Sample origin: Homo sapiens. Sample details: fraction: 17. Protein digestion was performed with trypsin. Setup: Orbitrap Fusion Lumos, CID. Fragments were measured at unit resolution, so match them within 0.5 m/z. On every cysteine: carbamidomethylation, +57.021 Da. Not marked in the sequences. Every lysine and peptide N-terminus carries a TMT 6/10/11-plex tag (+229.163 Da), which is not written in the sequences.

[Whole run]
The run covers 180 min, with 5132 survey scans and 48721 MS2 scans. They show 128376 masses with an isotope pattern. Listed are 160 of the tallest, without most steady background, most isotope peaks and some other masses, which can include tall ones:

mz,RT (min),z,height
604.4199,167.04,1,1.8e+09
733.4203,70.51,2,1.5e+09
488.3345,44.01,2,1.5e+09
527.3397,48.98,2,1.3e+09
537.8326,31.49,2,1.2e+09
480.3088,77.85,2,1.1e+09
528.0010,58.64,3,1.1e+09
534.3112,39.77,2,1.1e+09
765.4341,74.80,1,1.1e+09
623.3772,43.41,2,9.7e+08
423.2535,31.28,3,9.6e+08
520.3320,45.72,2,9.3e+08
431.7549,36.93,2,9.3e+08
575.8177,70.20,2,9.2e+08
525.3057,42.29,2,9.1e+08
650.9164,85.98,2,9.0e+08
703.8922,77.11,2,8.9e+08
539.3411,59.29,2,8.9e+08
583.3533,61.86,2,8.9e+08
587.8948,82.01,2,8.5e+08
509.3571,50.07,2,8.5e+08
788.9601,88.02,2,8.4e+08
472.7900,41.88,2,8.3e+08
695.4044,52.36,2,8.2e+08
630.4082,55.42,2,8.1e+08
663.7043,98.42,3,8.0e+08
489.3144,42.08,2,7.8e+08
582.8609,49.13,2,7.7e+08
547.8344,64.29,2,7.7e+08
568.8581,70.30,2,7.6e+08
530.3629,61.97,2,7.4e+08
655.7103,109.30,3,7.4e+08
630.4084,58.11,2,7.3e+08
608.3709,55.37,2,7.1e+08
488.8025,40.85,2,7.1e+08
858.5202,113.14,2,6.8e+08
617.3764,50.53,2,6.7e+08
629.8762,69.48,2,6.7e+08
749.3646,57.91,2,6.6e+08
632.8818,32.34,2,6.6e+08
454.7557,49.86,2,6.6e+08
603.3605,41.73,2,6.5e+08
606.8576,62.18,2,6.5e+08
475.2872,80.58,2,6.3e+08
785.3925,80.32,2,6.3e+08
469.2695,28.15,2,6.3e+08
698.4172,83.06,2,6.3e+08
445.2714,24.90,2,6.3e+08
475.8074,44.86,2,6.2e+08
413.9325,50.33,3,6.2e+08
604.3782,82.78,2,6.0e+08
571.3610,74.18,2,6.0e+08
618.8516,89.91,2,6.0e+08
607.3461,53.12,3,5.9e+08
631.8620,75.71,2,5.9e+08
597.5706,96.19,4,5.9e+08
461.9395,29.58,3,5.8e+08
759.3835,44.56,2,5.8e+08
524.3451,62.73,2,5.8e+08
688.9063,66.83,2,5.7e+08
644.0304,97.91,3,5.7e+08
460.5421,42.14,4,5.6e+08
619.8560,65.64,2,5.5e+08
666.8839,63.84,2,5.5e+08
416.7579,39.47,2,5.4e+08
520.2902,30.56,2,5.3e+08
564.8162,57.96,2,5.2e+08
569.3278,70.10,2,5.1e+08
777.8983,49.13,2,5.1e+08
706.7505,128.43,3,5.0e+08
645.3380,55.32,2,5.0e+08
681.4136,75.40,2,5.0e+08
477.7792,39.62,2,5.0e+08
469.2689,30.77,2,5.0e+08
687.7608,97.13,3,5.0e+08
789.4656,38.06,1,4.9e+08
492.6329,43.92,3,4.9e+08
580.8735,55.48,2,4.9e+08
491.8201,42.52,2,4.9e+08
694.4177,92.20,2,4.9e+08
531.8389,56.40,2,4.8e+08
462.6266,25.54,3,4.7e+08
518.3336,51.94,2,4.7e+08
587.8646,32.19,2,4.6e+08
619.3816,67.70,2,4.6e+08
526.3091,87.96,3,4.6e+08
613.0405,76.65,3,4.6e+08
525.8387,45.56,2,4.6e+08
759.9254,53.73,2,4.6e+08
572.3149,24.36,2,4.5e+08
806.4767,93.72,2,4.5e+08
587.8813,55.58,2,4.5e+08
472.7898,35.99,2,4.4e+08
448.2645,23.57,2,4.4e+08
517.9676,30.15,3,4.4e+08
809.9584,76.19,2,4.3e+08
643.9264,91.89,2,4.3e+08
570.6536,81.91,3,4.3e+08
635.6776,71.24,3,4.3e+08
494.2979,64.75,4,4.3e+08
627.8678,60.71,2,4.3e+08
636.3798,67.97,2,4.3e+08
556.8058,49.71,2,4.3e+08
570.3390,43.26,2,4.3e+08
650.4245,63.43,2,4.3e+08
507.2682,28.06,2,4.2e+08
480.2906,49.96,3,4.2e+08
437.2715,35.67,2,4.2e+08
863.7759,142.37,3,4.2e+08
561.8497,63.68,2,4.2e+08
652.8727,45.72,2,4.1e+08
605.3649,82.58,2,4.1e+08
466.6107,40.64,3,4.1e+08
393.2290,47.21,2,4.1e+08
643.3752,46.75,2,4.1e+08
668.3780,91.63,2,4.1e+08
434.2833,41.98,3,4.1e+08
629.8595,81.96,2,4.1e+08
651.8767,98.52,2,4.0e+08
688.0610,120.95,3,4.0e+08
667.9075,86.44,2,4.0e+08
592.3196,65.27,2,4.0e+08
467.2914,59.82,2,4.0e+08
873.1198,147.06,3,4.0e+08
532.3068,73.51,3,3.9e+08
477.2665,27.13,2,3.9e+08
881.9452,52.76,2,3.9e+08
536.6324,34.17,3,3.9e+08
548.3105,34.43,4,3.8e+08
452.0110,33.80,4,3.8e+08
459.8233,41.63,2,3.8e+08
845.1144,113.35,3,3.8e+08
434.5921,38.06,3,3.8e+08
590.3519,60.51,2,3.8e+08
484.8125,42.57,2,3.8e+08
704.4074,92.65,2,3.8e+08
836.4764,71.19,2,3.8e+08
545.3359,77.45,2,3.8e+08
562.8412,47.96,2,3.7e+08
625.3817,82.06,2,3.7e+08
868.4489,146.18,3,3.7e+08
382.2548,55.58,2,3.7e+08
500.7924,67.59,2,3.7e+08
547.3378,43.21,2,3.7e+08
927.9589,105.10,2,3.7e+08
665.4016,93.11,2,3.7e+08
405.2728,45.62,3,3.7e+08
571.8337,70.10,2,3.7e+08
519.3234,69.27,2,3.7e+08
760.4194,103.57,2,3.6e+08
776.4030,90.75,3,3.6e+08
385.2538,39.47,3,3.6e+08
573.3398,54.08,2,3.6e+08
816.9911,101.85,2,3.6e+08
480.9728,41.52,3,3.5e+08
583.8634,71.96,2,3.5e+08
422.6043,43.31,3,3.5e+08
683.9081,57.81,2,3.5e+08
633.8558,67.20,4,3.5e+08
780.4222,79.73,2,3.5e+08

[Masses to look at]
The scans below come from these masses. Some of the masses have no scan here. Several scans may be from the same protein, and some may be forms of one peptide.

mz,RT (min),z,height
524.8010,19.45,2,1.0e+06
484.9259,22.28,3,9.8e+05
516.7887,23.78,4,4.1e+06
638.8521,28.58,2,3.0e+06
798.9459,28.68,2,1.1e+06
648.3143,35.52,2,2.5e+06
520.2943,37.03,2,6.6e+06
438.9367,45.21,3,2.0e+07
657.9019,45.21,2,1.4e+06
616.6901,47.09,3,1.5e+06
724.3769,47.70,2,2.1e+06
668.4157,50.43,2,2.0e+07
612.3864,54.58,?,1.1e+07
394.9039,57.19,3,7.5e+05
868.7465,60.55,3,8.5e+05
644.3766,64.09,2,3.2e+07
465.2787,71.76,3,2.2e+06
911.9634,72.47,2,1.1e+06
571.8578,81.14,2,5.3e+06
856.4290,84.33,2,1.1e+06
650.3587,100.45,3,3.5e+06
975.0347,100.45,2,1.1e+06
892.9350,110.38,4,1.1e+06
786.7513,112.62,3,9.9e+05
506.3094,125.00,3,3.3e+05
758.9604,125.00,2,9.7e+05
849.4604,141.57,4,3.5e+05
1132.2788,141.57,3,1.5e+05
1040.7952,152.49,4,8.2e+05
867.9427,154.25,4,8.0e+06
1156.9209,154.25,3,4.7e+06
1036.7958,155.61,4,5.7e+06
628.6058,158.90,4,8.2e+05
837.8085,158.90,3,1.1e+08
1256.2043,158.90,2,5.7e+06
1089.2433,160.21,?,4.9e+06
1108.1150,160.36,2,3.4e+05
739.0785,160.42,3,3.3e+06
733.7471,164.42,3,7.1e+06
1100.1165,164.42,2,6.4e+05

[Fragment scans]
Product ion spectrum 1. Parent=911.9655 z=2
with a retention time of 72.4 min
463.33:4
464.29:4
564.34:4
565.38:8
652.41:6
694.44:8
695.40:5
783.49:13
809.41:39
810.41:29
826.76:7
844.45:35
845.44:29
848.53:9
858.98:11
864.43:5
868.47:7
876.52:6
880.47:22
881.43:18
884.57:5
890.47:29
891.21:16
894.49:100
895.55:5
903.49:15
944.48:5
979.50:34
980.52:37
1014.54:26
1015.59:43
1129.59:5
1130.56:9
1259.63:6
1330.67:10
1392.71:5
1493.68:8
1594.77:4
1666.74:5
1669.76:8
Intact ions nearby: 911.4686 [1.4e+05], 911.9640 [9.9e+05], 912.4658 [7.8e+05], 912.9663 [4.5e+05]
Rank 1: TYAEDAVPTLTPCR (75%) or none of these (25%)
Protein: Cytochrome b-c1 complex subunit 1, mitochondrial (UQCRC1, P31930), if the peptide is right
Fragment assignments: 463.33 (y8-H2O 2+) | 565.38 (b3) | 694.44 (b4) | 809.41 (b5) | 844.45 (y7) | 880.47 (b6) | 979.50 (b7) | 1014.54 (y9) | 1129.59 (y10)

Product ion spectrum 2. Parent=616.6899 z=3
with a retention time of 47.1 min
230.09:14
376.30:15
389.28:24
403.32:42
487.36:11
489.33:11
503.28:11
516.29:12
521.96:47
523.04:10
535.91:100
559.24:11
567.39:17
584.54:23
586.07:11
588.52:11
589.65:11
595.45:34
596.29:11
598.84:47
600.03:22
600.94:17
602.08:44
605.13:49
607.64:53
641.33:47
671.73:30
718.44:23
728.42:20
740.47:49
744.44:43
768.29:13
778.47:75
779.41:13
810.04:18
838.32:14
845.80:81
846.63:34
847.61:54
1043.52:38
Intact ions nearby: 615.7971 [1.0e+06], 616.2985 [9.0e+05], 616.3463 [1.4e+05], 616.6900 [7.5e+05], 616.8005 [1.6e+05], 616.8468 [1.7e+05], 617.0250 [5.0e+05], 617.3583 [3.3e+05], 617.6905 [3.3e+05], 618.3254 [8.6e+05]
Rank 1: MSKPPAPNPTPPR (99%)
Protein: Dual specificity mitogen-activated protein kinase kinase 3 (MAP2K3, P46734)
Fragment assignments: 403.32 (b3 2+) | 535.91 (b6 2+) | 567.39 (y5) | 584.54 (b7 2+) | 641.33 (b8 2+) | 740.47 (b10 2+) | 744.44 (y12 2+) | 778.47 (y7) | 779.41 (y7 isotope) | 1043.52 (y10)

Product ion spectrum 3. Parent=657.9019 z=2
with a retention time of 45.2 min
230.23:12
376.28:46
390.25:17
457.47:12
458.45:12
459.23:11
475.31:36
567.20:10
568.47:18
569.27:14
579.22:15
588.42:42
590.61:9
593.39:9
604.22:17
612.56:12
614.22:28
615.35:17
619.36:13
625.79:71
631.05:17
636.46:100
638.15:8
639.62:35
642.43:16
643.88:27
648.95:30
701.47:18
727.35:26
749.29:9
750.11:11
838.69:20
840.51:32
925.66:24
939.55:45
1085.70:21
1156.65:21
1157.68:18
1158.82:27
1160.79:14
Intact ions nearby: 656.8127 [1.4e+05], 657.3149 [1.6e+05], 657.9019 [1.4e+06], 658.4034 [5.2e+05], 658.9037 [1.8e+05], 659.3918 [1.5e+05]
Rank 1: CSHLLVK (99%)
Protein: Peptidyl-prolyl cis-trans isomerase NIMA-interacting 1 (PIN1, Q13526)
Fragment assignments: 376.28 (y1) | 390.25 (b1) | 475.31 (y2) | 588.42 (y3) | 614.22 (b3) | 648.95 (parent-H2O 2+) | 701.47 (y4) | 727.35 (b4) | 838.69 (y5) | 840.51 (b5) | 925.66 (y6) | 939.55 (b6)

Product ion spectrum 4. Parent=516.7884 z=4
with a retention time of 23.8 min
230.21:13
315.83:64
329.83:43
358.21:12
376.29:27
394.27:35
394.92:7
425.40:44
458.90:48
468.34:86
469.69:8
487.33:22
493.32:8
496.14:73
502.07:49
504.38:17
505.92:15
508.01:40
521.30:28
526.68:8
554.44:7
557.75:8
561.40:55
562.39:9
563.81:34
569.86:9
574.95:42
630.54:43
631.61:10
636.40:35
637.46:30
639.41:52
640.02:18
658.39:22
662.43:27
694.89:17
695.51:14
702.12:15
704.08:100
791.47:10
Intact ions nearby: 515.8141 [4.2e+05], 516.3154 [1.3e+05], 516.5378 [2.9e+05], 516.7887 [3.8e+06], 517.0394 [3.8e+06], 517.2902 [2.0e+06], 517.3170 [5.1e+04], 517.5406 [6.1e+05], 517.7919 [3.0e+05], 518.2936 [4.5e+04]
Rank 1: QYHEEKETGQK (99%)
Protein: Endoplasmic reticulum lectin 1 (ERLEC1, Q96DZ1)
Fragment assignments: 329.83 (b3 2+) | 358.21 (b1) | 376.29 (y1) | 394.27 (b4 2+) | 425.40 (b6 3+) | 458.90 (b5 2+) | 468.34 (b7 3+) | 469.69 (y8 3+) | 487.33 (y2-NH3) | 493.32 (a2) | 502.07 (b8 3+) | 504.38 (y2) | 521.30 (b2) | 561.40 (y3) | 562.39 (y3 isotope) | 569.86 (y10 3+) | 574.95 (y6 2+) | 639.41 (y7 2+) | 658.39 (b3) | 662.43 (y4) | 694.89 (y8-H2O 2+) | 702.12 (b7 2+) | 704.08 (y8 2+) | 791.47 (y5)

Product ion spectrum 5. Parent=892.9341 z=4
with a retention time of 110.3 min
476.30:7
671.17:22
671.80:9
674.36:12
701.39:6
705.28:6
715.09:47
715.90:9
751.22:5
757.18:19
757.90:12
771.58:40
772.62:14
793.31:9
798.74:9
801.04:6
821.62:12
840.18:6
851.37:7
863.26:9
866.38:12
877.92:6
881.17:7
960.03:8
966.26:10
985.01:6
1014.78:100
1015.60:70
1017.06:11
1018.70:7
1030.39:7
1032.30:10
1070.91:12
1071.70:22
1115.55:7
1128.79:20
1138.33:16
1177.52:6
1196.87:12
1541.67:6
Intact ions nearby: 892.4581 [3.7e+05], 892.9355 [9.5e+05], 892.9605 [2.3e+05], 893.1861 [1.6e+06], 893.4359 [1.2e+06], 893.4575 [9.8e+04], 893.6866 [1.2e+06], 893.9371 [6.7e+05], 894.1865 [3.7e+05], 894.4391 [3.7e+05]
Rank 1: MDVVGTGQCHNIPCEEGDKLQLFCFR (90%)
Protein: Gamma-interferon-inducible protein 16 (IFI16, Q16666)
Fragment assignments: 476.30 (b2) | 674.36 (b4) | 715.09 (b11 2+) | 757.18 (y10 2+) | 771.58 (b12 2+) | 821.62 (y11 2+) | 966.26 (y13 2+) | 1014.78 (y14 2+) | 1070.91 (y15 2+) | 1177.52 (b9) | 1196.87 (y17 2+) | 1541.67 (b12)

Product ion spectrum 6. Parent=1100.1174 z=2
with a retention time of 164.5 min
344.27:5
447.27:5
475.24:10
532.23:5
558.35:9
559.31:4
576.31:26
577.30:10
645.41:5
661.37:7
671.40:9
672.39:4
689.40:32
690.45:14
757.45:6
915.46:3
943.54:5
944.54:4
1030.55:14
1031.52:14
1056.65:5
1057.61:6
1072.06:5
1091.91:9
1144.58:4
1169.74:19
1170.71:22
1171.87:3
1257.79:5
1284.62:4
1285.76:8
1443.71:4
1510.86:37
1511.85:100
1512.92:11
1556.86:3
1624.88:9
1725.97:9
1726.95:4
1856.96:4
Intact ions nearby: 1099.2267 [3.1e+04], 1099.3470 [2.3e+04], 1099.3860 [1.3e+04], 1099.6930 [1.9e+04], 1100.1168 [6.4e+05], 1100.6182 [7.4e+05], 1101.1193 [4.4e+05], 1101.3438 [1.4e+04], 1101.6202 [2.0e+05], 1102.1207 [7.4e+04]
Rank 1: NMTIPEDILGEIAVSIVR (99%)
Protein: Dual specificity mitogen-activated protein kinase kinase 3 (MAP2K3, P46734)
Fragment assignments: 344.27 (b1) | 447.27 (a2) | 475.24 (b2) | 558.35 (b3-H2O) | 576.31 (b3) | 577.30 (b3 isotope) | 661.37 (a4) | 671.40 (b4-H2O) | 689.40 (b4) | 690.45 (b4 isotope) | 757.45 (y7) | 915.46 (b6) | 943.54 (y9) | 1030.55 (b7) | 1056.65 (y10) | 1091.91 (parent-NH3 2+) | 1169.74 (y11) | 1284.62 (y12) | 1285.76 (a10) | 1510.86 (y14) | 1725.97 (b14) | 1726.95 (b14 isotope)

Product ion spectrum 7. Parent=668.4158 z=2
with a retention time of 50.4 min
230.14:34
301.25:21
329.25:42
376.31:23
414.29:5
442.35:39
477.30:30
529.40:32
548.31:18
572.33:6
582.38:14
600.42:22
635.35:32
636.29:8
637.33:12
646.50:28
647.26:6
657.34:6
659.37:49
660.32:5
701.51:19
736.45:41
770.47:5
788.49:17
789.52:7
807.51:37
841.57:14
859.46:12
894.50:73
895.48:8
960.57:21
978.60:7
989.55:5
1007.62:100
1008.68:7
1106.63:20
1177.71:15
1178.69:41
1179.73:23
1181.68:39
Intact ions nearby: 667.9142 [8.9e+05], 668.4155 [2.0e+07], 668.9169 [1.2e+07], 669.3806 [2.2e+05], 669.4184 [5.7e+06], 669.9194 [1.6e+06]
Rank 1: VLSATSATK (99%)
Protein: Exosome complex component 10 (EXOSC10, Q01780)
Fragment assignments: 301.25 (a1) | 329.25 (b1) | 376.31 (y1) | 414.29 (a2) | 442.35 (b2) | 477.30 (y2) | 529.40 (b3) | 548.31 (y3) | 572.33 (a4) | 582.38 (b4-H2O) | 600.42 (b4) | 635.35 (y4) | 636.29 (y4 isotope) | 659.37 (parent-H2O 2+) | 701.51 (b5) | 736.45 (y5) | 770.47 (b6-H2O) | 788.49 (b6) | 807.51 (y6) | 841.57 (b7-H2O) | 859.46 (b7) | 894.50 (y7) | 895.48 (y7 isotope) | 960.57 (b8) | 989.55 (y8-H2O) | 1007.62 (y8) | 1008.68 (y8 isotope)

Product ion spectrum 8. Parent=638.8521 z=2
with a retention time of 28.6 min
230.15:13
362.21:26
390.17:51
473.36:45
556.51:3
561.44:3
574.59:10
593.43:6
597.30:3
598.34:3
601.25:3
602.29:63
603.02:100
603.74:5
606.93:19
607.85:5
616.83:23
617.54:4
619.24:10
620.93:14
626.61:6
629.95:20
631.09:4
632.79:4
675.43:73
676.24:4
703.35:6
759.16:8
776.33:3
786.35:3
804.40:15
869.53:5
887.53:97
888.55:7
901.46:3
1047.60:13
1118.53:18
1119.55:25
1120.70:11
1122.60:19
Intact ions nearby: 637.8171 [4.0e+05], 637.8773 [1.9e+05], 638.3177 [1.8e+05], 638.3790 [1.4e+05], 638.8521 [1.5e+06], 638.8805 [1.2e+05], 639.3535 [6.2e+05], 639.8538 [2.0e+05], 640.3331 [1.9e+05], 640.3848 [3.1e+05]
Rank 1: CPDTTPK (99%)
Protein: Choline/ethanolamine kinase (CHKB, Q9Y259)
Fragment assignments: 362.21 (a1) | 390.17 (b1) | 473.36 (y2) | 556.51 (y3-H2O) | 574.59 (y3) | 602.29 (b3) | 629.95 (parent-H2O 2+) | 675.43 (y4) | 676.24 (y4 isotope) | 703.35 (b4) | 776.33 (a5) | 786.35 (b5-H2O) | 804.40 (b5) | 869.53 (y6-H2O) | 887.53 (y6) | 888.55 (y6 isotope) | 901.46 (b6)

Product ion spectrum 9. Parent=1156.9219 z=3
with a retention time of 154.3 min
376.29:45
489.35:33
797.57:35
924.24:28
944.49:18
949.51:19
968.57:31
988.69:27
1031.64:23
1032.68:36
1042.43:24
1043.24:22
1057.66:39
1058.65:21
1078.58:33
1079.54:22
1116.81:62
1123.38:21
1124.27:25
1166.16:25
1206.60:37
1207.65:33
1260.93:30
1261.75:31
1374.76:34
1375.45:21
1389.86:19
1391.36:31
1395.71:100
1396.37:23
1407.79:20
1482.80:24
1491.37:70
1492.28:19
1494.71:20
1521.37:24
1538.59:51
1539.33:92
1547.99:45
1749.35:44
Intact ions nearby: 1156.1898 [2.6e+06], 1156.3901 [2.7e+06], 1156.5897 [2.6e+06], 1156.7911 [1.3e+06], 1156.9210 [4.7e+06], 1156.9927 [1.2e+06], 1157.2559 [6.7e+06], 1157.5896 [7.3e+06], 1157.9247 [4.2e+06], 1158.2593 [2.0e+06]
Rank 1: VVAGQIFLDSEESELESSIQEEEDSLK (90%)
Protein: Protein sel-1 homolog 1 (SEL1L, Q9UBV2)
Fragment assignments: 376.29 (y1) | 489.35 (y2) | 797.57 (b6) | 924.24 (b15 2+ or y14-H2O 2+) | 944.49 (b7) | 949.51 (y6) | 988.69 (b16 2+) | 1057.66 (b8) | 1058.65 (b8 isotope) | 1078.58 (y7) | 1079.54 (y7 isotope) | 1206.60 (y8) | 1207.65 (y8 isotope) | 1260.93 (b21 2+) | 1389.86 (b23 2+) | 1521.37 (y25 2+)

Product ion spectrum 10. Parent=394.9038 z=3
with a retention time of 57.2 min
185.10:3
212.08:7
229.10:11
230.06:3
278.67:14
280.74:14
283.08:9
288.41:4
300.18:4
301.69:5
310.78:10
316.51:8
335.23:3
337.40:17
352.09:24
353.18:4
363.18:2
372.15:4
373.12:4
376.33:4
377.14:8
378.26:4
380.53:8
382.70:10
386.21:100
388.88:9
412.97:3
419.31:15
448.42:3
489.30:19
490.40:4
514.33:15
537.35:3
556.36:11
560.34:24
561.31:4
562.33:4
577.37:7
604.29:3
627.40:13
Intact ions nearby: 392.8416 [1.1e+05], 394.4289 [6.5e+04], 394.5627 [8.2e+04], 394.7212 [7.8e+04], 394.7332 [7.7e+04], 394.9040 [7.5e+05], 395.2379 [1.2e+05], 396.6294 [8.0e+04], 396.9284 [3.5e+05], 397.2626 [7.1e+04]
Rank 1: AAAALHMLR (99%)
Protein: Ras and Rab interactor 1 (RIN1, Q13671)
Fragment assignments: 278.67 (y4 2+) | 288.41 (y2) | 335.23 (y5 2+) | 382.70 (b6 2+) | 419.31 (y3) | 448.42 (b7 2+) | 514.33 (b4) | 556.36 (y4) | 627.40 (b5)

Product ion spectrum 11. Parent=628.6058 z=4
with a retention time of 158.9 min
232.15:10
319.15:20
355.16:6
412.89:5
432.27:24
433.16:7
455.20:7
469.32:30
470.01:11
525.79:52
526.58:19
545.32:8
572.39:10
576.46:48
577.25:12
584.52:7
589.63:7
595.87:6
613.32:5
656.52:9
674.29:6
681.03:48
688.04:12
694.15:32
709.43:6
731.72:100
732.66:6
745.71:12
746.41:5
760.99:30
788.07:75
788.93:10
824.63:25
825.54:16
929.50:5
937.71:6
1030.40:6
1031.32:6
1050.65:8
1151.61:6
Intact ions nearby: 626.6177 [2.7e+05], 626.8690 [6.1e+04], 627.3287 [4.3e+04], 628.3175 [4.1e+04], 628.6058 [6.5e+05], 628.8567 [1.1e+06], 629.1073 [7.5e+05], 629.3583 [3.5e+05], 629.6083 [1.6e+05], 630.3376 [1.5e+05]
Rank 1: VVPLADIITPNQFEAELLSGR (99%)
Protein: Pyridoxal kinase (PDXK, O00764)
Fragment assignments: 232.15 (y2) | 319.15 (y3) | 412.89 (b6 2+) | 432.27 (y4) | 433.16 (y4 isotope) | 469.32 (b7 2+) | 545.32 (y5) | 576.46 (b9 2+) | 674.29 (y6) | 681.03 (y12 2+) | 709.43 (b5) | 731.72 (y13 2+) | 745.71 (b12 2+) | 788.07 (y14 2+) | 824.63 (b6) | 825.54 (b6 isotope) | 1050.65 (b8) | 1151.61 (b9)

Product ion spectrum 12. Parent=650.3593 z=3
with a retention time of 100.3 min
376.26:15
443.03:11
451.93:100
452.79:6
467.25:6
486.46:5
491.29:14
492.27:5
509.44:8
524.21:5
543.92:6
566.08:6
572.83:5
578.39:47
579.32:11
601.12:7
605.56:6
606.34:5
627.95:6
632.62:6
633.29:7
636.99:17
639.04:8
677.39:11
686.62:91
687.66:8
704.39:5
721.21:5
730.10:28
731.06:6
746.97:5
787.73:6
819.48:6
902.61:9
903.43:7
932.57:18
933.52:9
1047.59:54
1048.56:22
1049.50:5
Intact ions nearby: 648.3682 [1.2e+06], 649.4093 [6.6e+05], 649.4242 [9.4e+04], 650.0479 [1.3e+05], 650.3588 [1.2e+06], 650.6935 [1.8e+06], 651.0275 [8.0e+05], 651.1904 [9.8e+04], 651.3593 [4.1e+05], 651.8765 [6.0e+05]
Rank 1: EVFVDIDPQVSDK (99%)
Protein: Protein arginine methyltransferase NDUFAF7, mitochondrial (NDUFAF7, Q7L592)
Fragment assignments: 376.26 (y1) | 443.03 (y6-H2O 2+) | 451.93 (y6 2+) | 491.29 (y2) | 492.27 (y2 isotope) | 509.44 (y7 2+) | 566.08 (y8 2+) | 572.83 (b8 2+) | 578.39 (y3) | 579.32 (y3 isotope) | 627.95 (b9-H2O 2+) | 636.99 (b9 2+) | 677.39 (y4) | 686.62 (b10 2+) | 704.39 (b4) | 730.10 (b11 2+) | 819.48 (b5) | 902.61 (y6) | 903.43 (y6 isotope) | 932.57 (b6) | 933.52 (b6 isotope) | 1047.59 (b7) | 1048.56 (b7 isotope)

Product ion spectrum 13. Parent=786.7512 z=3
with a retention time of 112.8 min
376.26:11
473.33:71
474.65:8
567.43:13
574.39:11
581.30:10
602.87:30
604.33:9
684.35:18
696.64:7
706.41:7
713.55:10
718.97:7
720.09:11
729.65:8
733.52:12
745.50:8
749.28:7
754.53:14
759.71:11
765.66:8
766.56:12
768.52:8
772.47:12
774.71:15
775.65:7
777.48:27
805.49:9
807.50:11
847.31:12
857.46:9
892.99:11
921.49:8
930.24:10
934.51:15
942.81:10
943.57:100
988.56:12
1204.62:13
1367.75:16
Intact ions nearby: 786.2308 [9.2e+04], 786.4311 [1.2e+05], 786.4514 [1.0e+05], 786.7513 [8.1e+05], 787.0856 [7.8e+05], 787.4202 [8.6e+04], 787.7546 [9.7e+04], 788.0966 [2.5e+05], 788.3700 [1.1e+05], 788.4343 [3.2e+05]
Rank 1: YSTPASLLAAYDACATPK (90%)
Protein: Structure-specific endonuclease subunit MUS81 (MUS81, Q96NY9)
Fragment assignments: 376.26 (y1) | 473.33 (y2) | 567.43 (b9 2+) | 574.39 (y3) | 581.30 (b3) | 602.87 (b10 2+) | 604.33 (y9-H2O 2+) | 684.35 (b11 2+) | 749.28 (b5) | 768.52 (b13-H2O 2+) | 777.48 (b13 2+) | 805.49 (y5) | 857.46 (b14 2+) | 892.99 (b15 2+) | 921.49 (a7) | 934.51 (b16-H2O 2+) | 943.57 (b16 2+) | 1204.62 (b10) | 1367.75 (b11)

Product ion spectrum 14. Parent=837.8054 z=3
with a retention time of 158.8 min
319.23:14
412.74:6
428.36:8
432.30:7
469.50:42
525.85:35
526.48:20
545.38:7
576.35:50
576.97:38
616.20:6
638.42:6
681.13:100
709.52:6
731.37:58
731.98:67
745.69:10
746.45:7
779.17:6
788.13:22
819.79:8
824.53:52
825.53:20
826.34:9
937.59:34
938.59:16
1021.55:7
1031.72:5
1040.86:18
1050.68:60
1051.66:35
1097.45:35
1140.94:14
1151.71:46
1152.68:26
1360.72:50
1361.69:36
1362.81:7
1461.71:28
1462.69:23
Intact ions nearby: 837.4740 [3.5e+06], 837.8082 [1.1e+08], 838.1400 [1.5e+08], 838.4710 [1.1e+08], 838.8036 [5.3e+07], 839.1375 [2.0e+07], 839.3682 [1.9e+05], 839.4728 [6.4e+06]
Same neutral mass as scan 11, in a different charge state and at about the same time. Shared peaks include scan 11's b9, b9 2+, y3, y4, y5, y12 2+, y13 2+ and y14 2+.
Rank 1: VVPLADIITPNQFEAELLSGR (99%)
Protein: Pyridoxal kinase (PDXK, O00764)
Fragment assignments: 319.23 (y3) | 412.74 (b6 2+) | 428.36 (b2) | 432.30 (y4) | 469.50 (b7 2+) | 525.85 (b8 2+) | 545.38 (y5) | 576.35 (b9 2+) | 638.42 (b4) | 681.13 (y12 2+) | 709.52 (b5) | 731.37 (y13 2+) | 788.13 (y14 2+) | 819.79 (b13 2+) | 824.53 (b6) | 825.53 (b6 isotope) | 937.59 (b7 or y17 2+) | 1021.55 (y9) | 1031.72 (b17-H2O 2+) | 1040.86 (b17 2+) | 1050.68 (b8) | 1051.66 (b8 isotope) | 1097.45 (b18 2+) | 1140.94 (b19 2+) | 1151.71 (b9) | 1152.68 (b9 isotope) | 1360.72 (y12) | 1361.69 (y12 isotope) | 1461.71 (y13) | 1462.69 (y13 isotope)

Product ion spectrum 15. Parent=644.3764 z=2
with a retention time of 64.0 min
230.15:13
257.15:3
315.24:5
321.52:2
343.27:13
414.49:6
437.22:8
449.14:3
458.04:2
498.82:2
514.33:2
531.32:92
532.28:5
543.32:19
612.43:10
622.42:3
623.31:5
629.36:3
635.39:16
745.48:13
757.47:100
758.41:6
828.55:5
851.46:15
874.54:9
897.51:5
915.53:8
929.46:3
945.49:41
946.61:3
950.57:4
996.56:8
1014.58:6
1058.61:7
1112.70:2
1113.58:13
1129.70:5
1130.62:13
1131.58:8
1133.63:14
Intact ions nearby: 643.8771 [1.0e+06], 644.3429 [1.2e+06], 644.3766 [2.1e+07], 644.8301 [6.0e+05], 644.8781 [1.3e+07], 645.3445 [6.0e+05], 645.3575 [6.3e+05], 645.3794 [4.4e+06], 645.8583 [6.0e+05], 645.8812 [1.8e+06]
Rank 1: IAEVDASVVR (99%)
Protein: Cytochrome b-c1 complex subunit 1, mitochondrial (UQCRC1, P31930)
Fragment assignments: 315.24 (a1) | 343.27 (b1) | 414.49 (b2) | 514.33 (y5-NH3) | 531.32 (y5) | 532.28 (y5 isotope) | 543.32 (b3) | 629.36 (y6-NH3) | 635.39 (parent-H2O 2+) | 745.48 (y7) | 757.47 (b5) | 758.41 (b5 isotope) | 828.55 (b6) | 874.54 (y8) | 897.51 (b7-H2O) | 915.53 (b7) | 945.49 (y9) | 946.61 (y9 isotope) | 996.56 (b8-H2O) | 1014.58 (b8) | 1113.58 (b9)

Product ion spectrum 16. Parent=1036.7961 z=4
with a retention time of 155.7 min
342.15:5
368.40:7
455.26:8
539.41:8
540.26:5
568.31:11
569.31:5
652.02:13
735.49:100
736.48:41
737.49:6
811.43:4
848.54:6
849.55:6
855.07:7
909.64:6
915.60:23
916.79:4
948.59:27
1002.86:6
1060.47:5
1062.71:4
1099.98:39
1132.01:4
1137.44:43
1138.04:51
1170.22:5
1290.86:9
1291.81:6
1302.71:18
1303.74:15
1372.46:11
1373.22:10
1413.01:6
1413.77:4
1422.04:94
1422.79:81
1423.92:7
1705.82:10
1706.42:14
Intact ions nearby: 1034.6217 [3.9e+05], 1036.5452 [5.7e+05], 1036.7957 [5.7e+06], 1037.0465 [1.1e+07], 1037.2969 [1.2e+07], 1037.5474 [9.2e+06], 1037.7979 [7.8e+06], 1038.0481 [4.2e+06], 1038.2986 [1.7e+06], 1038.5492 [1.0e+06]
Rank 1: LVYVCDPVLGDKWDGEGSMYVPEDLLPVYK (90%)
Protein: Pyridoxal kinase (PDXK, O00764)
Fragment assignments: 368.40 (y4 2+) | 539.41 (y2) | 652.02 (y9 2+) | 735.49 (y4) | 736.48 (y4 isotope) | 848.54 (y5) | 909.64 (b12 2+) | 1002.86 (b13 2+) | 1290.86 (b19 2+) | 1302.71 (y9) | 1303.74 (y9 isotope) | 1372.46 (b20 2+) | 1422.04 (b21 2+) | 1705.82 (b26 2+)

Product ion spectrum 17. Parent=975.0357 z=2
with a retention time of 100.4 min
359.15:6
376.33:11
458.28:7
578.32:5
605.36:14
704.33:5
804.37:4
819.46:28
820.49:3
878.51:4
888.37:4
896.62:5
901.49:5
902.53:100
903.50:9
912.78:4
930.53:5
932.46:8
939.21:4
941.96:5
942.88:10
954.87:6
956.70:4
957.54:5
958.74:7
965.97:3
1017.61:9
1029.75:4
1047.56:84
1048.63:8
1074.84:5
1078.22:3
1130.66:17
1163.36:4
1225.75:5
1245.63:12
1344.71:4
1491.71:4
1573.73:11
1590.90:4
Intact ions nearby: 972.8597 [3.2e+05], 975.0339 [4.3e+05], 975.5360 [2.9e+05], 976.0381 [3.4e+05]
The same neutral mass as scan 12, in a different charge state and at about the same time. Recurring here: that scan's b4, b5, b6, b7, y1, y3 and y6.
Rank 1: EVFVDIDPQVSDK (99%)
Protein: Protein arginine methyltransferase NDUFAF7, mitochondrial (NDUFAF7, Q7L592)
Fragment assignments: 376.33 (y1) | 458.28 (b2) | 578.32 (y3) | 605.36 (b3) | 704.33 (b4) | 819.46 (b5) | 820.49 (b5 isotope) | 902.53 (y6) | 903.50 (y6 isotope) | 932.46 (b6) | 965.97 (parent-H2O 2+) | 1017.61 (y7) | 1047.56 (b7) | 1048.63 (b7 isotope) | 1130.66 (y8) | 1245.63 (y9) | 1344.71 (y10) | 1491.71 (y11) | 1573.73 (b12) | 1590.90 (y12)

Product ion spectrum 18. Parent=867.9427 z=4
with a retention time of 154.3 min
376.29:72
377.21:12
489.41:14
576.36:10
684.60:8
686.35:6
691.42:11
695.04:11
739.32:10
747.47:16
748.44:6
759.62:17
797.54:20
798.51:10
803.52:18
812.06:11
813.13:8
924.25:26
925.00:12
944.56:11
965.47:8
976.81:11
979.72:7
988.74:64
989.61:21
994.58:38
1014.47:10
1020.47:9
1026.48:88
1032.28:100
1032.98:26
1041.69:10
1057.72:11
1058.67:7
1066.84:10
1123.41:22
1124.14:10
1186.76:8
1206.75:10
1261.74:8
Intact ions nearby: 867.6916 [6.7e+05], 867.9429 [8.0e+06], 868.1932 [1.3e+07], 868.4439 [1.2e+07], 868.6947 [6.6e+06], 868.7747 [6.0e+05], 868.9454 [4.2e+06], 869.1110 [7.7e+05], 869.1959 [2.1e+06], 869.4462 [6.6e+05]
Same neutral mass as scan 9, at another charge and at about the same time. The peaks in common include scan 9's b6, b7, b8, b16 2+, y1 and y2.
Rank 1: VVAGQIFLDSEESELESSIQEEEDSLK (90%)
Protein: Protein sel-1 homolog 1 (SEL1L, Q9UBV2)
Fragment assignments: 376.29 (y1) | 377.21 (y1 isotope) | 489.41 (y2) | 576.36 (y3) | 684.60 (b5) | 691.42 (y4) | 695.04 (b11 2+ or y10-H2O 2+) | 747.47 (y11 2+) | 759.62 (b12 2+) | 797.54 (b6) | 798.51 (b6 isotope) | 812.06 (y12 2+) | 924.25 (b15 2+ or y14-H2O 2+) | 944.56 (b7) | 976.81 (y15 2+) | 979.72 (b16-H2O 2+) | 988.74 (b16 2+) | 1032.28 (b17 2+) | 1057.72 (b8) | 1058.67 (b8 isotope) | 1206.75 (y19 2+ or y8)

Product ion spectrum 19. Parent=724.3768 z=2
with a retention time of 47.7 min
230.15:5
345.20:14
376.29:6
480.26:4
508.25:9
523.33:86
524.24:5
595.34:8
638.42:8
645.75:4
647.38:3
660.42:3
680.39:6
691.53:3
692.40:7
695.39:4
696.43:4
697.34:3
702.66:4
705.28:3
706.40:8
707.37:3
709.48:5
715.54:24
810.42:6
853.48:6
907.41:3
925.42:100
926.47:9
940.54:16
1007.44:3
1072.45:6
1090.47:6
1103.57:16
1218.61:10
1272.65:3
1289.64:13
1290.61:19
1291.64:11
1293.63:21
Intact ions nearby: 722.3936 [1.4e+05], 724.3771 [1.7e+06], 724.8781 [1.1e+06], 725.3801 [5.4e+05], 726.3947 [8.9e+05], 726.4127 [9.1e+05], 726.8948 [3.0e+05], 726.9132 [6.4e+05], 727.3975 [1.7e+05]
Rank 1: DYSQSDFK (99%)
Protein: Exosome complex component 10 (EXOSC10, Q01780)
Fragment assignments: 345.20 (b1) | 376.29 (y1) | 480.26 (a2) | 508.25 (b2) | 523.33 (y2) | 524.24 (y2 isotope) | 595.34 (b3) | 638.42 (y3) | 695.39 (a4) | 705.28 (b4-H2O) | 706.40 (b4-NH3) | 715.54 (parent-H2O 2+) | 810.42 (b5) | 853.48 (y5) | 907.41 (b6-H2O) | 925.42 (b6) | 926.47 (b6 isotope) | 940.54 (y6) | 1072.45 (b7) | 1103.57 (y7)

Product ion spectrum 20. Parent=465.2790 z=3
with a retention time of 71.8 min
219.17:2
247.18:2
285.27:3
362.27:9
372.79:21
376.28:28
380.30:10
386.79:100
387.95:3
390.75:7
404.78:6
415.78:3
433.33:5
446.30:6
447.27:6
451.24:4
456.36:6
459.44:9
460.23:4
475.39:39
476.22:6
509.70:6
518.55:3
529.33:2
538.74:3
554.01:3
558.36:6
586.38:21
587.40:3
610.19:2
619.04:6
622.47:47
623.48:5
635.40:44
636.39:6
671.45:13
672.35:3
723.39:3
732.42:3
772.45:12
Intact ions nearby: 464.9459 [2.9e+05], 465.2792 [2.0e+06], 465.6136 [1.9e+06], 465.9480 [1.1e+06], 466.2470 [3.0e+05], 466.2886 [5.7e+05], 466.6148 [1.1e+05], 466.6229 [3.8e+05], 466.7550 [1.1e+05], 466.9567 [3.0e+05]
Rank 1: EYLHFVK (99%)
Protein: Enhancer of filamentation 1 (NEDD9, Q14511)
Fragment assignments: 376.28 (y1) | 380.30 (y4 2+) | 386.79 (b4 2+) | 459.44 (parent-H2O 3+) | 475.39 (y2) | 476.22 (y2 isotope) | 518.55 (y6 2+) | 622.47 (y3) | 623.48 (y3 isotope) | 635.40 (b3) | 636.39 (b3 isotope) | 772.45 (b4)

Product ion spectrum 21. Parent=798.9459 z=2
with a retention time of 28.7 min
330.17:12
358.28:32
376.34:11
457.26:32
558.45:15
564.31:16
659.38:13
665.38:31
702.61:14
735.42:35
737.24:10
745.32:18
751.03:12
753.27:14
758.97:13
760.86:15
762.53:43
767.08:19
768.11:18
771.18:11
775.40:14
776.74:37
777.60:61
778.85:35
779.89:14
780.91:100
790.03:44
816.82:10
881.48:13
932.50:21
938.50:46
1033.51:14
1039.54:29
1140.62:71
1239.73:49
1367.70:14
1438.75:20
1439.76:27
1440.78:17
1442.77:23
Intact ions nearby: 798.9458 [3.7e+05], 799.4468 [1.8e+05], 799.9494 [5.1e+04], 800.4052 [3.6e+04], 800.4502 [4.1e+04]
Rank 1: QVTTGSETSTK (99%)
Protein: C2 domain-containing protein 3 (C2CD3, Q4AC94)
Fragment assignments: 330.17 (a1) | 358.28 (b1) | 376.34 (y1) | 457.26 (b2) | 558.45 (b3) | 564.31 (y3) | 659.38 (b4) | 665.38 (y4) | 790.03 (parent-H2O 2+) | 881.48 (y6) | 932.50 (b7) | 938.50 (y7) | 1033.51 (b8) | 1039.54 (y8) | 1140.62 (y9) | 1239.73 (y10)

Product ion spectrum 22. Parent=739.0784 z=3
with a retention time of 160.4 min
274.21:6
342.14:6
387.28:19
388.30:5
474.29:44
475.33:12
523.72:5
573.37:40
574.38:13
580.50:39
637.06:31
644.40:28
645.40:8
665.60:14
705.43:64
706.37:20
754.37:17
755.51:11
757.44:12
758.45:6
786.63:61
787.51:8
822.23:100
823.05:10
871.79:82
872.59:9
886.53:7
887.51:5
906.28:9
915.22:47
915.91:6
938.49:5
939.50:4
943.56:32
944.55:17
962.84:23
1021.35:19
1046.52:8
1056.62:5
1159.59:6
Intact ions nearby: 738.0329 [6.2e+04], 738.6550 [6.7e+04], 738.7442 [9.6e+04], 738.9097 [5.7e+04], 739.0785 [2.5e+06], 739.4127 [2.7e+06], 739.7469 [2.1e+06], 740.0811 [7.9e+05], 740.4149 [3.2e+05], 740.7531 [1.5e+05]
Relative to scan 6, this peptide measures about 15.99 Da heavier. The peaks in common include scan 6's y7, y9 and y10. Moved by the same mass: that scan's b4 to 705.43, b7 to 1046.52.
Rank 1: NM(+15.99)TIPEDILGEIAVSIVR (99%)
Protein: Dual specificity mitogen-activated protein kinase kinase 3 (MAP2K3, P46734)
Fragment assignments: 274.21 (y2) | 387.28 (y3) | 388.30 (y3 isotope) | 474.29 (y4) | 475.33 (y4 isotope) | 523.72 (b7 2+) | 573.37 (y5) | 574.38 (y5 isotope) | 580.50 (b8 2+) | 637.06 (b9 2+) | 644.40 (y6) | 645.40 (y6 isotope) | 665.60 (b10 2+) | 705.43 (b4) | 706.37 (b4 isotope) | 757.44 (y7) | 758.45 (y7 isotope) | 786.63 (b12 2+) | 822.23 (b13 2+) | 871.79 (b14 2+) | 886.53 (y8) | 887.51 (y8 isotope) | 915.22 (b15 2+) | 943.56 (y9) | 944.55 (y9 isotope) | 1021.35 (b17 2+) | 1046.52 (b7) | 1056.62 (y10) | 1159.59 (b8)

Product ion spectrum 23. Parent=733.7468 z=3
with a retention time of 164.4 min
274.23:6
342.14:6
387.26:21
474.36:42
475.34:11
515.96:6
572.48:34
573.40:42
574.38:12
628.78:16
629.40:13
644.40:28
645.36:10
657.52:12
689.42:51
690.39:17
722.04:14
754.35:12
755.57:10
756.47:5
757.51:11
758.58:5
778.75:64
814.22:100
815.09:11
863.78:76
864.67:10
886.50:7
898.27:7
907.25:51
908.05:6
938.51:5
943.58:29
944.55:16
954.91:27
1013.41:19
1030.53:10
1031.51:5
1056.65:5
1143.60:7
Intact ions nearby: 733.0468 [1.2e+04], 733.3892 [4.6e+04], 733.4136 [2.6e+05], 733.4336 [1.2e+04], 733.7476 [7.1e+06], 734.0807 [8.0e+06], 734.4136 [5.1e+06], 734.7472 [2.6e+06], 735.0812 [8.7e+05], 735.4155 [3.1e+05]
The same neutral mass as scan 6, at another charge and at about the same time. The peaks in common include scan 6's b4, b7, y7, y9 and y10.
Rank 1: NMTIPEDILGEIAVSIVR (99%)
Protein: Dual specificity mitogen-activated protein kinase kinase 3 (MAP2K3, P46734)
Fragment assignments: 274.23 (y2) | 387.26 (y3) | 474.36 (y4) | 515.96 (b7 2+) | 572.48 (b8 2+) | 573.40 (y5) | 574.38 (y5 isotope) | 628.78 (b9 2+) | 644.40 (y6) | 645.36 (y6 isotope) | 657.52 (b10 2+) | 689.42 (b4) | 690.39 (b4 isotope) | 722.04 (b11 2+) | 757.51 (y7) | 758.58 (y7 isotope) | 778.75 (b12 2+) | 814.22 (b13 2+) | 863.78 (b14 2+) | 886.50 (y8) | 907.25 (b15 2+) | 943.58 (y9) | 944.55 (y9 isotope) | 1013.41 (b17 2+ or b7-NH3) | 1030.53 (b7) | 1031.51 (b7 isotope) | 1056.65 (y10) | 1143.60 (b8)

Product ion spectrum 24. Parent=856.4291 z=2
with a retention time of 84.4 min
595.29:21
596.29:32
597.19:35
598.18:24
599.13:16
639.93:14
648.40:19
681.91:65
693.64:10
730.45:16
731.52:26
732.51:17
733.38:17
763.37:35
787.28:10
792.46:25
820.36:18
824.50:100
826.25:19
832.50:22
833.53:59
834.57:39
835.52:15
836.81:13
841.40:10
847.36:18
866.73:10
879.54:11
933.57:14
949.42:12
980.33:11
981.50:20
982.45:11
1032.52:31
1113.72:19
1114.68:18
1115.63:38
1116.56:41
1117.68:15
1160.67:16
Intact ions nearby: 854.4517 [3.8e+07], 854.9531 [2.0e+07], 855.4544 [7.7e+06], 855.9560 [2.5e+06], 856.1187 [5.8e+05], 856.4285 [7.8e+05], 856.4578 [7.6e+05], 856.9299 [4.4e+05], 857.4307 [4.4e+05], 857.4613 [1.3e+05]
Rank 1: unassigned

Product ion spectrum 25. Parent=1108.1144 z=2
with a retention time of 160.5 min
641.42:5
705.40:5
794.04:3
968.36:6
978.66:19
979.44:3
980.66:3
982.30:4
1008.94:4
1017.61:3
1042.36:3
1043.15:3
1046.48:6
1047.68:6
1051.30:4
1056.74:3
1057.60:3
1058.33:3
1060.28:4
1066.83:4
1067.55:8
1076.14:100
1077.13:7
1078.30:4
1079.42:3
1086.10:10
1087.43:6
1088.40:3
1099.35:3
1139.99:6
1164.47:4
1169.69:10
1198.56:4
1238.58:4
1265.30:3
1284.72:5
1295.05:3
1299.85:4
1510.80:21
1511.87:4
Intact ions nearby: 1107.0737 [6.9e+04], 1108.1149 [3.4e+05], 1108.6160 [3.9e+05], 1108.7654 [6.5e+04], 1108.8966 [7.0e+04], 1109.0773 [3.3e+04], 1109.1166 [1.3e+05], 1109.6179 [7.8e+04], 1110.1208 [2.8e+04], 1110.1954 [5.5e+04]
Same neutral mass as scan 22, in a different charge state and at about the same time. Shared peaks include that scan's b4, b7 and y10.
Rank 1: NM(+15.99)TIPEDILGEIAVSIVR (60%) or none of these (40%)
Protein: Dual specificity mitogen-activated protein kinase kinase 3 (MAP2K3, P46734), if the peptide is right
Fragment assignments: 705.40 (b4) | 1046.48 (b7) | 1056.74 (y10) | 1169.69 (y11) | 1284.72 (y12) | 1510.80 (y14) | 1511.87 (y14 isotope)

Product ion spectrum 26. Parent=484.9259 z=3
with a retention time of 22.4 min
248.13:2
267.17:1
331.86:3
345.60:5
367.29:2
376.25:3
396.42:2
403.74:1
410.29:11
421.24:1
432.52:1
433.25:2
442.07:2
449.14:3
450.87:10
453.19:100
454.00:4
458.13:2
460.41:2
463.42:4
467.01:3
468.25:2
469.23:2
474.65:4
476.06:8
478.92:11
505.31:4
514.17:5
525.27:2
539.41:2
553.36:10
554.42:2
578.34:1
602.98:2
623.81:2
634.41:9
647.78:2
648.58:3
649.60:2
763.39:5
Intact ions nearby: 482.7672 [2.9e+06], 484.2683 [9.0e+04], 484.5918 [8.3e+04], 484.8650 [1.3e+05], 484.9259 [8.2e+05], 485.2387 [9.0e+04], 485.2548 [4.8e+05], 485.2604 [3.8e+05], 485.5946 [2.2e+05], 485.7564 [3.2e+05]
Rank 1: WHHEEEK (99%)
Protein: G patch domain-containing protein 4 (GPATCH4, Q5T3I0)
Fragment assignments: 376.25 (y1) | 410.29 (b4 2+) | 450.87 (y5 2+) | 474.65 (b5 2+) | 478.92 (parent-H2O 3+) | 505.31 (y2) | 539.41 (b6 2+) | 553.36 (b2) | 554.42 (b2 isotope) | 634.41 (y3) | 763.39 (y4)

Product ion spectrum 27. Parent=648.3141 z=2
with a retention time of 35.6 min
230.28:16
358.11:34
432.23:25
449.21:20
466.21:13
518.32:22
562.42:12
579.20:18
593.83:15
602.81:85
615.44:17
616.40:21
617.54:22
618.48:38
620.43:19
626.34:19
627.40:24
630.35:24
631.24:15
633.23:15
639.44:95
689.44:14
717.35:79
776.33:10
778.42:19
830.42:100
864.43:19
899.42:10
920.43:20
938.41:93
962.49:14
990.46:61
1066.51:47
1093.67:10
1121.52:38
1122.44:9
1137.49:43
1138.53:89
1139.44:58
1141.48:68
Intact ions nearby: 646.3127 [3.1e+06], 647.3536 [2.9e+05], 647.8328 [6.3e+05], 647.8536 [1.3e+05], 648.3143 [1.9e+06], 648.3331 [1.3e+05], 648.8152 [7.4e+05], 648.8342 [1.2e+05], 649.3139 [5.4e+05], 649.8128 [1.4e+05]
Rank 1: QCQALCMR (99%)
Protein: Ras and Rab interactor 1 (RIN1, Q13671)
Fragment assignments: 358.11 (b1) | 449.21 (y3-NH3) | 466.21 (y3) | 518.32 (b2) | 579.20 (y4) | 633.23 (y5-NH3) | 639.44 (parent-H2O 2+) | 717.35 (b4) | 778.42 (y6) | 830.42 (b5) | 920.43 (y7-H2O) | 938.41 (y7) | 962.49 (a6) | 990.46 (b6) | 1121.52 (b7) | 1122.44 (b7 isotope)

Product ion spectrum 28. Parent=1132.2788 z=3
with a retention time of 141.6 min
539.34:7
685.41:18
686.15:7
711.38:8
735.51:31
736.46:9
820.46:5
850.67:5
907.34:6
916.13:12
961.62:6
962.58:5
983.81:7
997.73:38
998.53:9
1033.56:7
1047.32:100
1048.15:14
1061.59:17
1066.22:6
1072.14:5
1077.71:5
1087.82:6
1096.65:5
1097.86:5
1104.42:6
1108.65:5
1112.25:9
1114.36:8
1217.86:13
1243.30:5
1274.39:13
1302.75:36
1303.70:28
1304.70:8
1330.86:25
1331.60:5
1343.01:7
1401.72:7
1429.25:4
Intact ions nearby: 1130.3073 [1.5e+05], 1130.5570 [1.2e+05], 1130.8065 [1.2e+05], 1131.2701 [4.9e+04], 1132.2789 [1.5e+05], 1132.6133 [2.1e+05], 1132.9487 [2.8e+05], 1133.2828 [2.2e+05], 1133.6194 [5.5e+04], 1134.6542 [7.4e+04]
Against scan 16, this peptide measures about 749.34 Da lighter. The peaks in common include that scan's y4 and y9. Moved by the same mass, divided by the ion's charge: that scan's b19 2+ to 916.13 (b13 2+ here), b20 2+ to 997.73 (b14 2+ here), b21 2+ to 1047.32 (b15 2+ here), b26 2+ to 1330.86 (b20 2+ here).
Rank 1: PVLGDKWDGEGSMYVPEDLLPVYK (90%)
Protein: Pyridoxal kinase (PDXK, O00764)
Fragment assignments: 685.41 (b8 2+) | 711.38 (b5) | 735.51 (y4) | 736.46 (y4 isotope) | 850.67 (b12 2+) | 916.13 (b13 2+) | 961.62 (y6) | 962.58 (y6 isotope) | 997.73 (b14 2+) | 1047.32 (b15 2+) | 1217.86 (b18 2+) | 1274.39 (b19 2+) | 1302.75 (y9) | 1303.70 (y9 isotope) | 1330.86 (b20 2+) | 1401.72 (y10)

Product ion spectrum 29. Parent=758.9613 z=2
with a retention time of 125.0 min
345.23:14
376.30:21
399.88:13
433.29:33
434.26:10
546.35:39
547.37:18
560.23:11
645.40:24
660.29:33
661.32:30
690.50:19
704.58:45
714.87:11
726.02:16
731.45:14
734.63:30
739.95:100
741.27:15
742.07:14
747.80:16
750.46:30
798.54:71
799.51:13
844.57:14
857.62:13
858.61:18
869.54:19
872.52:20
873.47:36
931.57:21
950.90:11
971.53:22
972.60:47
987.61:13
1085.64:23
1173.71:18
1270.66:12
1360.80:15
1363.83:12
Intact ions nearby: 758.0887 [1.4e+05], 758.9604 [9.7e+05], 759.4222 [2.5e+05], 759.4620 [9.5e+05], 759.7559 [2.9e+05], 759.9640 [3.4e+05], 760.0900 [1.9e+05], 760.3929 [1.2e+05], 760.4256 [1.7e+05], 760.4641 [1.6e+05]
Rank 1: DWEVLVLGK (99%)
Protein: G1/S-specific cyclin-D3 (CCND3, P30281)
Fragment assignments: 345.23 (b1) | 376.30 (y1) | 433.29 (y2) | 434.26 (y2 isotope) | 546.35 (y3) | 547.37 (y3 isotope) | 645.40 (y4) | 660.29 (b3) | 741.27 (b4-H2O) | 857.62 (y6) | 872.52 (b5) | 971.53 (b6)

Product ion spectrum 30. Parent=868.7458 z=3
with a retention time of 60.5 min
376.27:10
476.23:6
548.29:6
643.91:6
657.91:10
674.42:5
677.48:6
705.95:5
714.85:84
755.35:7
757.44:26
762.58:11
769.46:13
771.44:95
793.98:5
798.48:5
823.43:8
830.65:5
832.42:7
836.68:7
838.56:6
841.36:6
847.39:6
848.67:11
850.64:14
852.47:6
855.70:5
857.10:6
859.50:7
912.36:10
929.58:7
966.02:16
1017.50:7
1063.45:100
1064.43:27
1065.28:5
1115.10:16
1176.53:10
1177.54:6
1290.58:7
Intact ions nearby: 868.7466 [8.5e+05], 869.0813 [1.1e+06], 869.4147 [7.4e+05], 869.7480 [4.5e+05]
Against scan 5, this peptide measures about 964.49 Da lighter. The peaks in common include that scan's b2, b4, b9 and b12 2+.
Rank 1: MDVVGTGQCHNIPCEEGDK (99%)
Protein: Gamma-interferon-inducible protein 16 (IFI16, Q16666)
Fragment assignments: 376.27 (y1) | 476.23 (b2) | 548.29 (y3) | 657.91 (b10 2+) | 674.42 (b4) | 762.58 (b12-H2O 2+) | 771.44 (b12 2+) | 832.42 (b6) | 966.02 (y15 2+) | 1017.50 (b8) | 1063.45 (y7) | 1064.43 (y7 isotope) | 1115.10 (b18 2+) | 1176.53 (y8) | 1177.54 (b9) | 1290.58 (y9)

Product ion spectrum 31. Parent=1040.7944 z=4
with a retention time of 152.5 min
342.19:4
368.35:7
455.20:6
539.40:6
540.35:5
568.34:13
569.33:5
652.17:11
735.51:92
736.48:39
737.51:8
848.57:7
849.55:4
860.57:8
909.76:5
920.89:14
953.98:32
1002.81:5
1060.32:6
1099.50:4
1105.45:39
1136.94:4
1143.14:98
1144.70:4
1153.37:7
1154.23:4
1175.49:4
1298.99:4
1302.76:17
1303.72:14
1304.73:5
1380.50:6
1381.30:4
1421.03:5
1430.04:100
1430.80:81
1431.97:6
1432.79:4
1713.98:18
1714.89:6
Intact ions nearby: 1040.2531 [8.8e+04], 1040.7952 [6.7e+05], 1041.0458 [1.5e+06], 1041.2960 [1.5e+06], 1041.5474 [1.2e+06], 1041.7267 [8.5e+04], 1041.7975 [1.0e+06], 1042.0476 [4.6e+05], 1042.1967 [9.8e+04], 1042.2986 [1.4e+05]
Against scan 16, the neutral mass is about 15.99 Da heavier. Recurring here: that scan's b12 2+, b13 2+, y2, y4, y4 2+, y5, y9 and y9 2+. Shifted by that mass, divided by the ion's charge: scan 16's b19 2+ to 1298.99, b20 2+ to 1380.50, b21 2+ to 1430.04.
Rank 1: LVYVCDPVLGDKWDGEGSM(+15.99)YVPEDLLPVYK (90%)
Protein: Pyridoxal kinase (PDXK, O00764)
Fragment assignments: 368.35 (y4 2+) | 539.40 (y2) | 652.17 (y9 2+) | 735.51 (y4) | 736.48 (y4 isotope) | 848.57 (y5) | 849.55 (y5 isotope) | 909.76 (b12 2+) | 1002.81 (b13 2+) | 1060.32 (b14 2+) | 1175.49 (b8) | 1298.99 (b19 2+) | 1302.76 (y9) | 1303.72 (y9 isotope) | 1380.50 (b20 2+) | 1430.04 (b21 2+)

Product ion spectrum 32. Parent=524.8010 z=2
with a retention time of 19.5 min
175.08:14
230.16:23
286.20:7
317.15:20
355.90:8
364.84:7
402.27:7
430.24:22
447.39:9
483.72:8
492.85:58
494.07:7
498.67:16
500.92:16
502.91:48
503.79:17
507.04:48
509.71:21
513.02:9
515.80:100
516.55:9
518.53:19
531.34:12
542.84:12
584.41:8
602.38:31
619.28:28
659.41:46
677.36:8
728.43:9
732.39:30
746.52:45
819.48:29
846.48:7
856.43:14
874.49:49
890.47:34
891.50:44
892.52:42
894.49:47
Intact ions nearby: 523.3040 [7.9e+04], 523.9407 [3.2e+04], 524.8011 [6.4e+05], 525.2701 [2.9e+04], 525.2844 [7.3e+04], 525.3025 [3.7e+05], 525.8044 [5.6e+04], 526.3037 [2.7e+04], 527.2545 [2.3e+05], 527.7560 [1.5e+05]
Rank 1: SLTAGSQR (99%)
Protein: Queuosine-tRNA galactosyltransferase (B3GNTL1, Q67FW5)
Fragment assignments: 175.08 (y1) | 286.20 (y2-NH3) | 317.15 (b1) | 402.27 (a2) | 430.24 (b2) | 447.39 (y4) | 515.80 (parent-H2O 2+) | 531.34 (b3) | 584.41 (b4-H2O) | 602.38 (b4) | 619.28 (y6) | 659.41 (b5) | 728.43 (b6-H2O) | 732.39 (y7) | 746.52 (b6) | 846.48 (a7) | 856.43 (b7-H2O) | 874.49 (b7)

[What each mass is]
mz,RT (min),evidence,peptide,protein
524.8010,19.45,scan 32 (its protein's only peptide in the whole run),SLTAGSQR,B3GNTL1 (rests on one peptide)
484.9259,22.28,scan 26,WHHEEEK,GPATCH4
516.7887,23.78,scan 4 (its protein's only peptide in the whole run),QYHEEKETGQK,ERLEC1 (rests on one peptide)
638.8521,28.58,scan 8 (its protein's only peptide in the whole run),CPDTTPK,CHKB (rests on one peptide)
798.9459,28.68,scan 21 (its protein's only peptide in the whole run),QVTTGSETSTK,C2CD3 (rests on one peptide)
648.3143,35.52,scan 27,QCQALCMR,RIN1
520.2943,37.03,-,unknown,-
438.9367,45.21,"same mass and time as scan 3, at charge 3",CSHLLVK,PIN1
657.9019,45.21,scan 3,CSHLLVK,PIN1
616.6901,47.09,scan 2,MSKPPAPNPTPPR,MAP2K3
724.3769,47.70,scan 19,DYSQSDFK,EXOSC10
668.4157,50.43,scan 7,VLSATSATK,EXOSC10
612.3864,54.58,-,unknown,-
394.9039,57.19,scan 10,AAAALHMLR,RIN1
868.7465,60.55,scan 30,MDVVGTGQCHNIPCEEGDK,IFI16
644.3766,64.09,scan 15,IAEVDASVVR,UQCRC1
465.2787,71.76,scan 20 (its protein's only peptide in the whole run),EYLHFVK,NEDD9 (rests on one peptide)
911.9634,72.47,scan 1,TYAEDAVPTLTPCR (uncertain),"UQCRC1, if the peptide is right"
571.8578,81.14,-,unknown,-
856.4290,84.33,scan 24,unknown,-
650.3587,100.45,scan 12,EVFVDIDPQVSDK,NDUFAF7
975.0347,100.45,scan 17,EVFVDIDPQVSDK,NDUFAF7
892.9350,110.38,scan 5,MDVVGTGQCHNIPCEEGDKLQLFCFR,IFI16
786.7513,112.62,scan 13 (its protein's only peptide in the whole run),YSTPASLLAAYDACATPK,MUS81 (rests on one peptide)
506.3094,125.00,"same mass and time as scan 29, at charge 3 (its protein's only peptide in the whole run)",DWEVLVLGK,CCND3 (rests on one peptide)
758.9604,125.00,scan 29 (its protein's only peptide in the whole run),DWEVLVLGK,CCND3 (rests on one peptide)
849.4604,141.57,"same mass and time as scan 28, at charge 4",PVLGDKWDGEGSMYVPEDLLPVYK,PDXK
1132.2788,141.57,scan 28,PVLGDKWDGEGSMYVPEDLLPVYK,PDXK
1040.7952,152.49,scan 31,LVYVCDPVLGDKWDGEGSM(+15.99)YVPEDLLPVYK,PDXK
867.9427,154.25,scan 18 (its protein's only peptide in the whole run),VVAGQIFLDSEESELESSIQEEEDSLK,SEL1L (rests on one peptide)
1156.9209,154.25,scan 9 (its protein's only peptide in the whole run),VVAGQIFLDSEESELESSIQEEEDSLK,SEL1L (rests on one peptide)
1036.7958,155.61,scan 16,LVYVCDPVLGDKWDGEGSMYVPEDLLPVYK,PDXK
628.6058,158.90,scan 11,VVPLADIITPNQFEAELLSGR,PDXK
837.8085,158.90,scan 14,VVPLADIITPNQFEAELLSGR,PDXK
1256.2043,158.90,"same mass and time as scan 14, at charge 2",VVPLADIITPNQFEAELLSGR,PDXK
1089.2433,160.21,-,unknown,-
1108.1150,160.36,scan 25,NM(+15.99)TIPEDILGEIAVSIVR (uncertain),"MAP2K3, if the peptide is right"
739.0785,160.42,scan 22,NM(+15.99)TIPEDILGEIAVSIVR,MAP2K3
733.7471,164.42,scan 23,NMTIPEDILGEIAVSIVR,MAP2K3
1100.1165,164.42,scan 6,NMTIPEDILGEIAVSIVR,MAP2K3

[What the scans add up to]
- Scans 2, 6, 22 and 23: 2 peptides of Dual specificity mitogen-activated protein kinase kinase 3 (MAP2K3, P46734). These scans cover residues 30-42 and 158-175 of its 347 residues. Scan 25 may belong here too.
- Scans 5 and 30: 2 peptides of Gamma-interferon-inducible protein 16 (IFI16, Q16666). These scans cover residues 343-368 of its 785 residues.
- Scans 7 and 19: 2 peptides of Exosome complex component 10 (EXOSC10, Q01780). These scans cover residues 11-19 and 819-826 of its 885 residues.
- Scans 10 and 27: 2 peptides of Ras and Rab interactor 1 (RIN1, Q13671). These scans cover residues 76-84 and 100-107 of its 783 residues.
- Scans 11, 14, 16, 28 and 31: 3 peptides of Pyridoxal kinase (PDXK, O00764). These scans cover residues 108-137 and 140-160 of its 312 residues.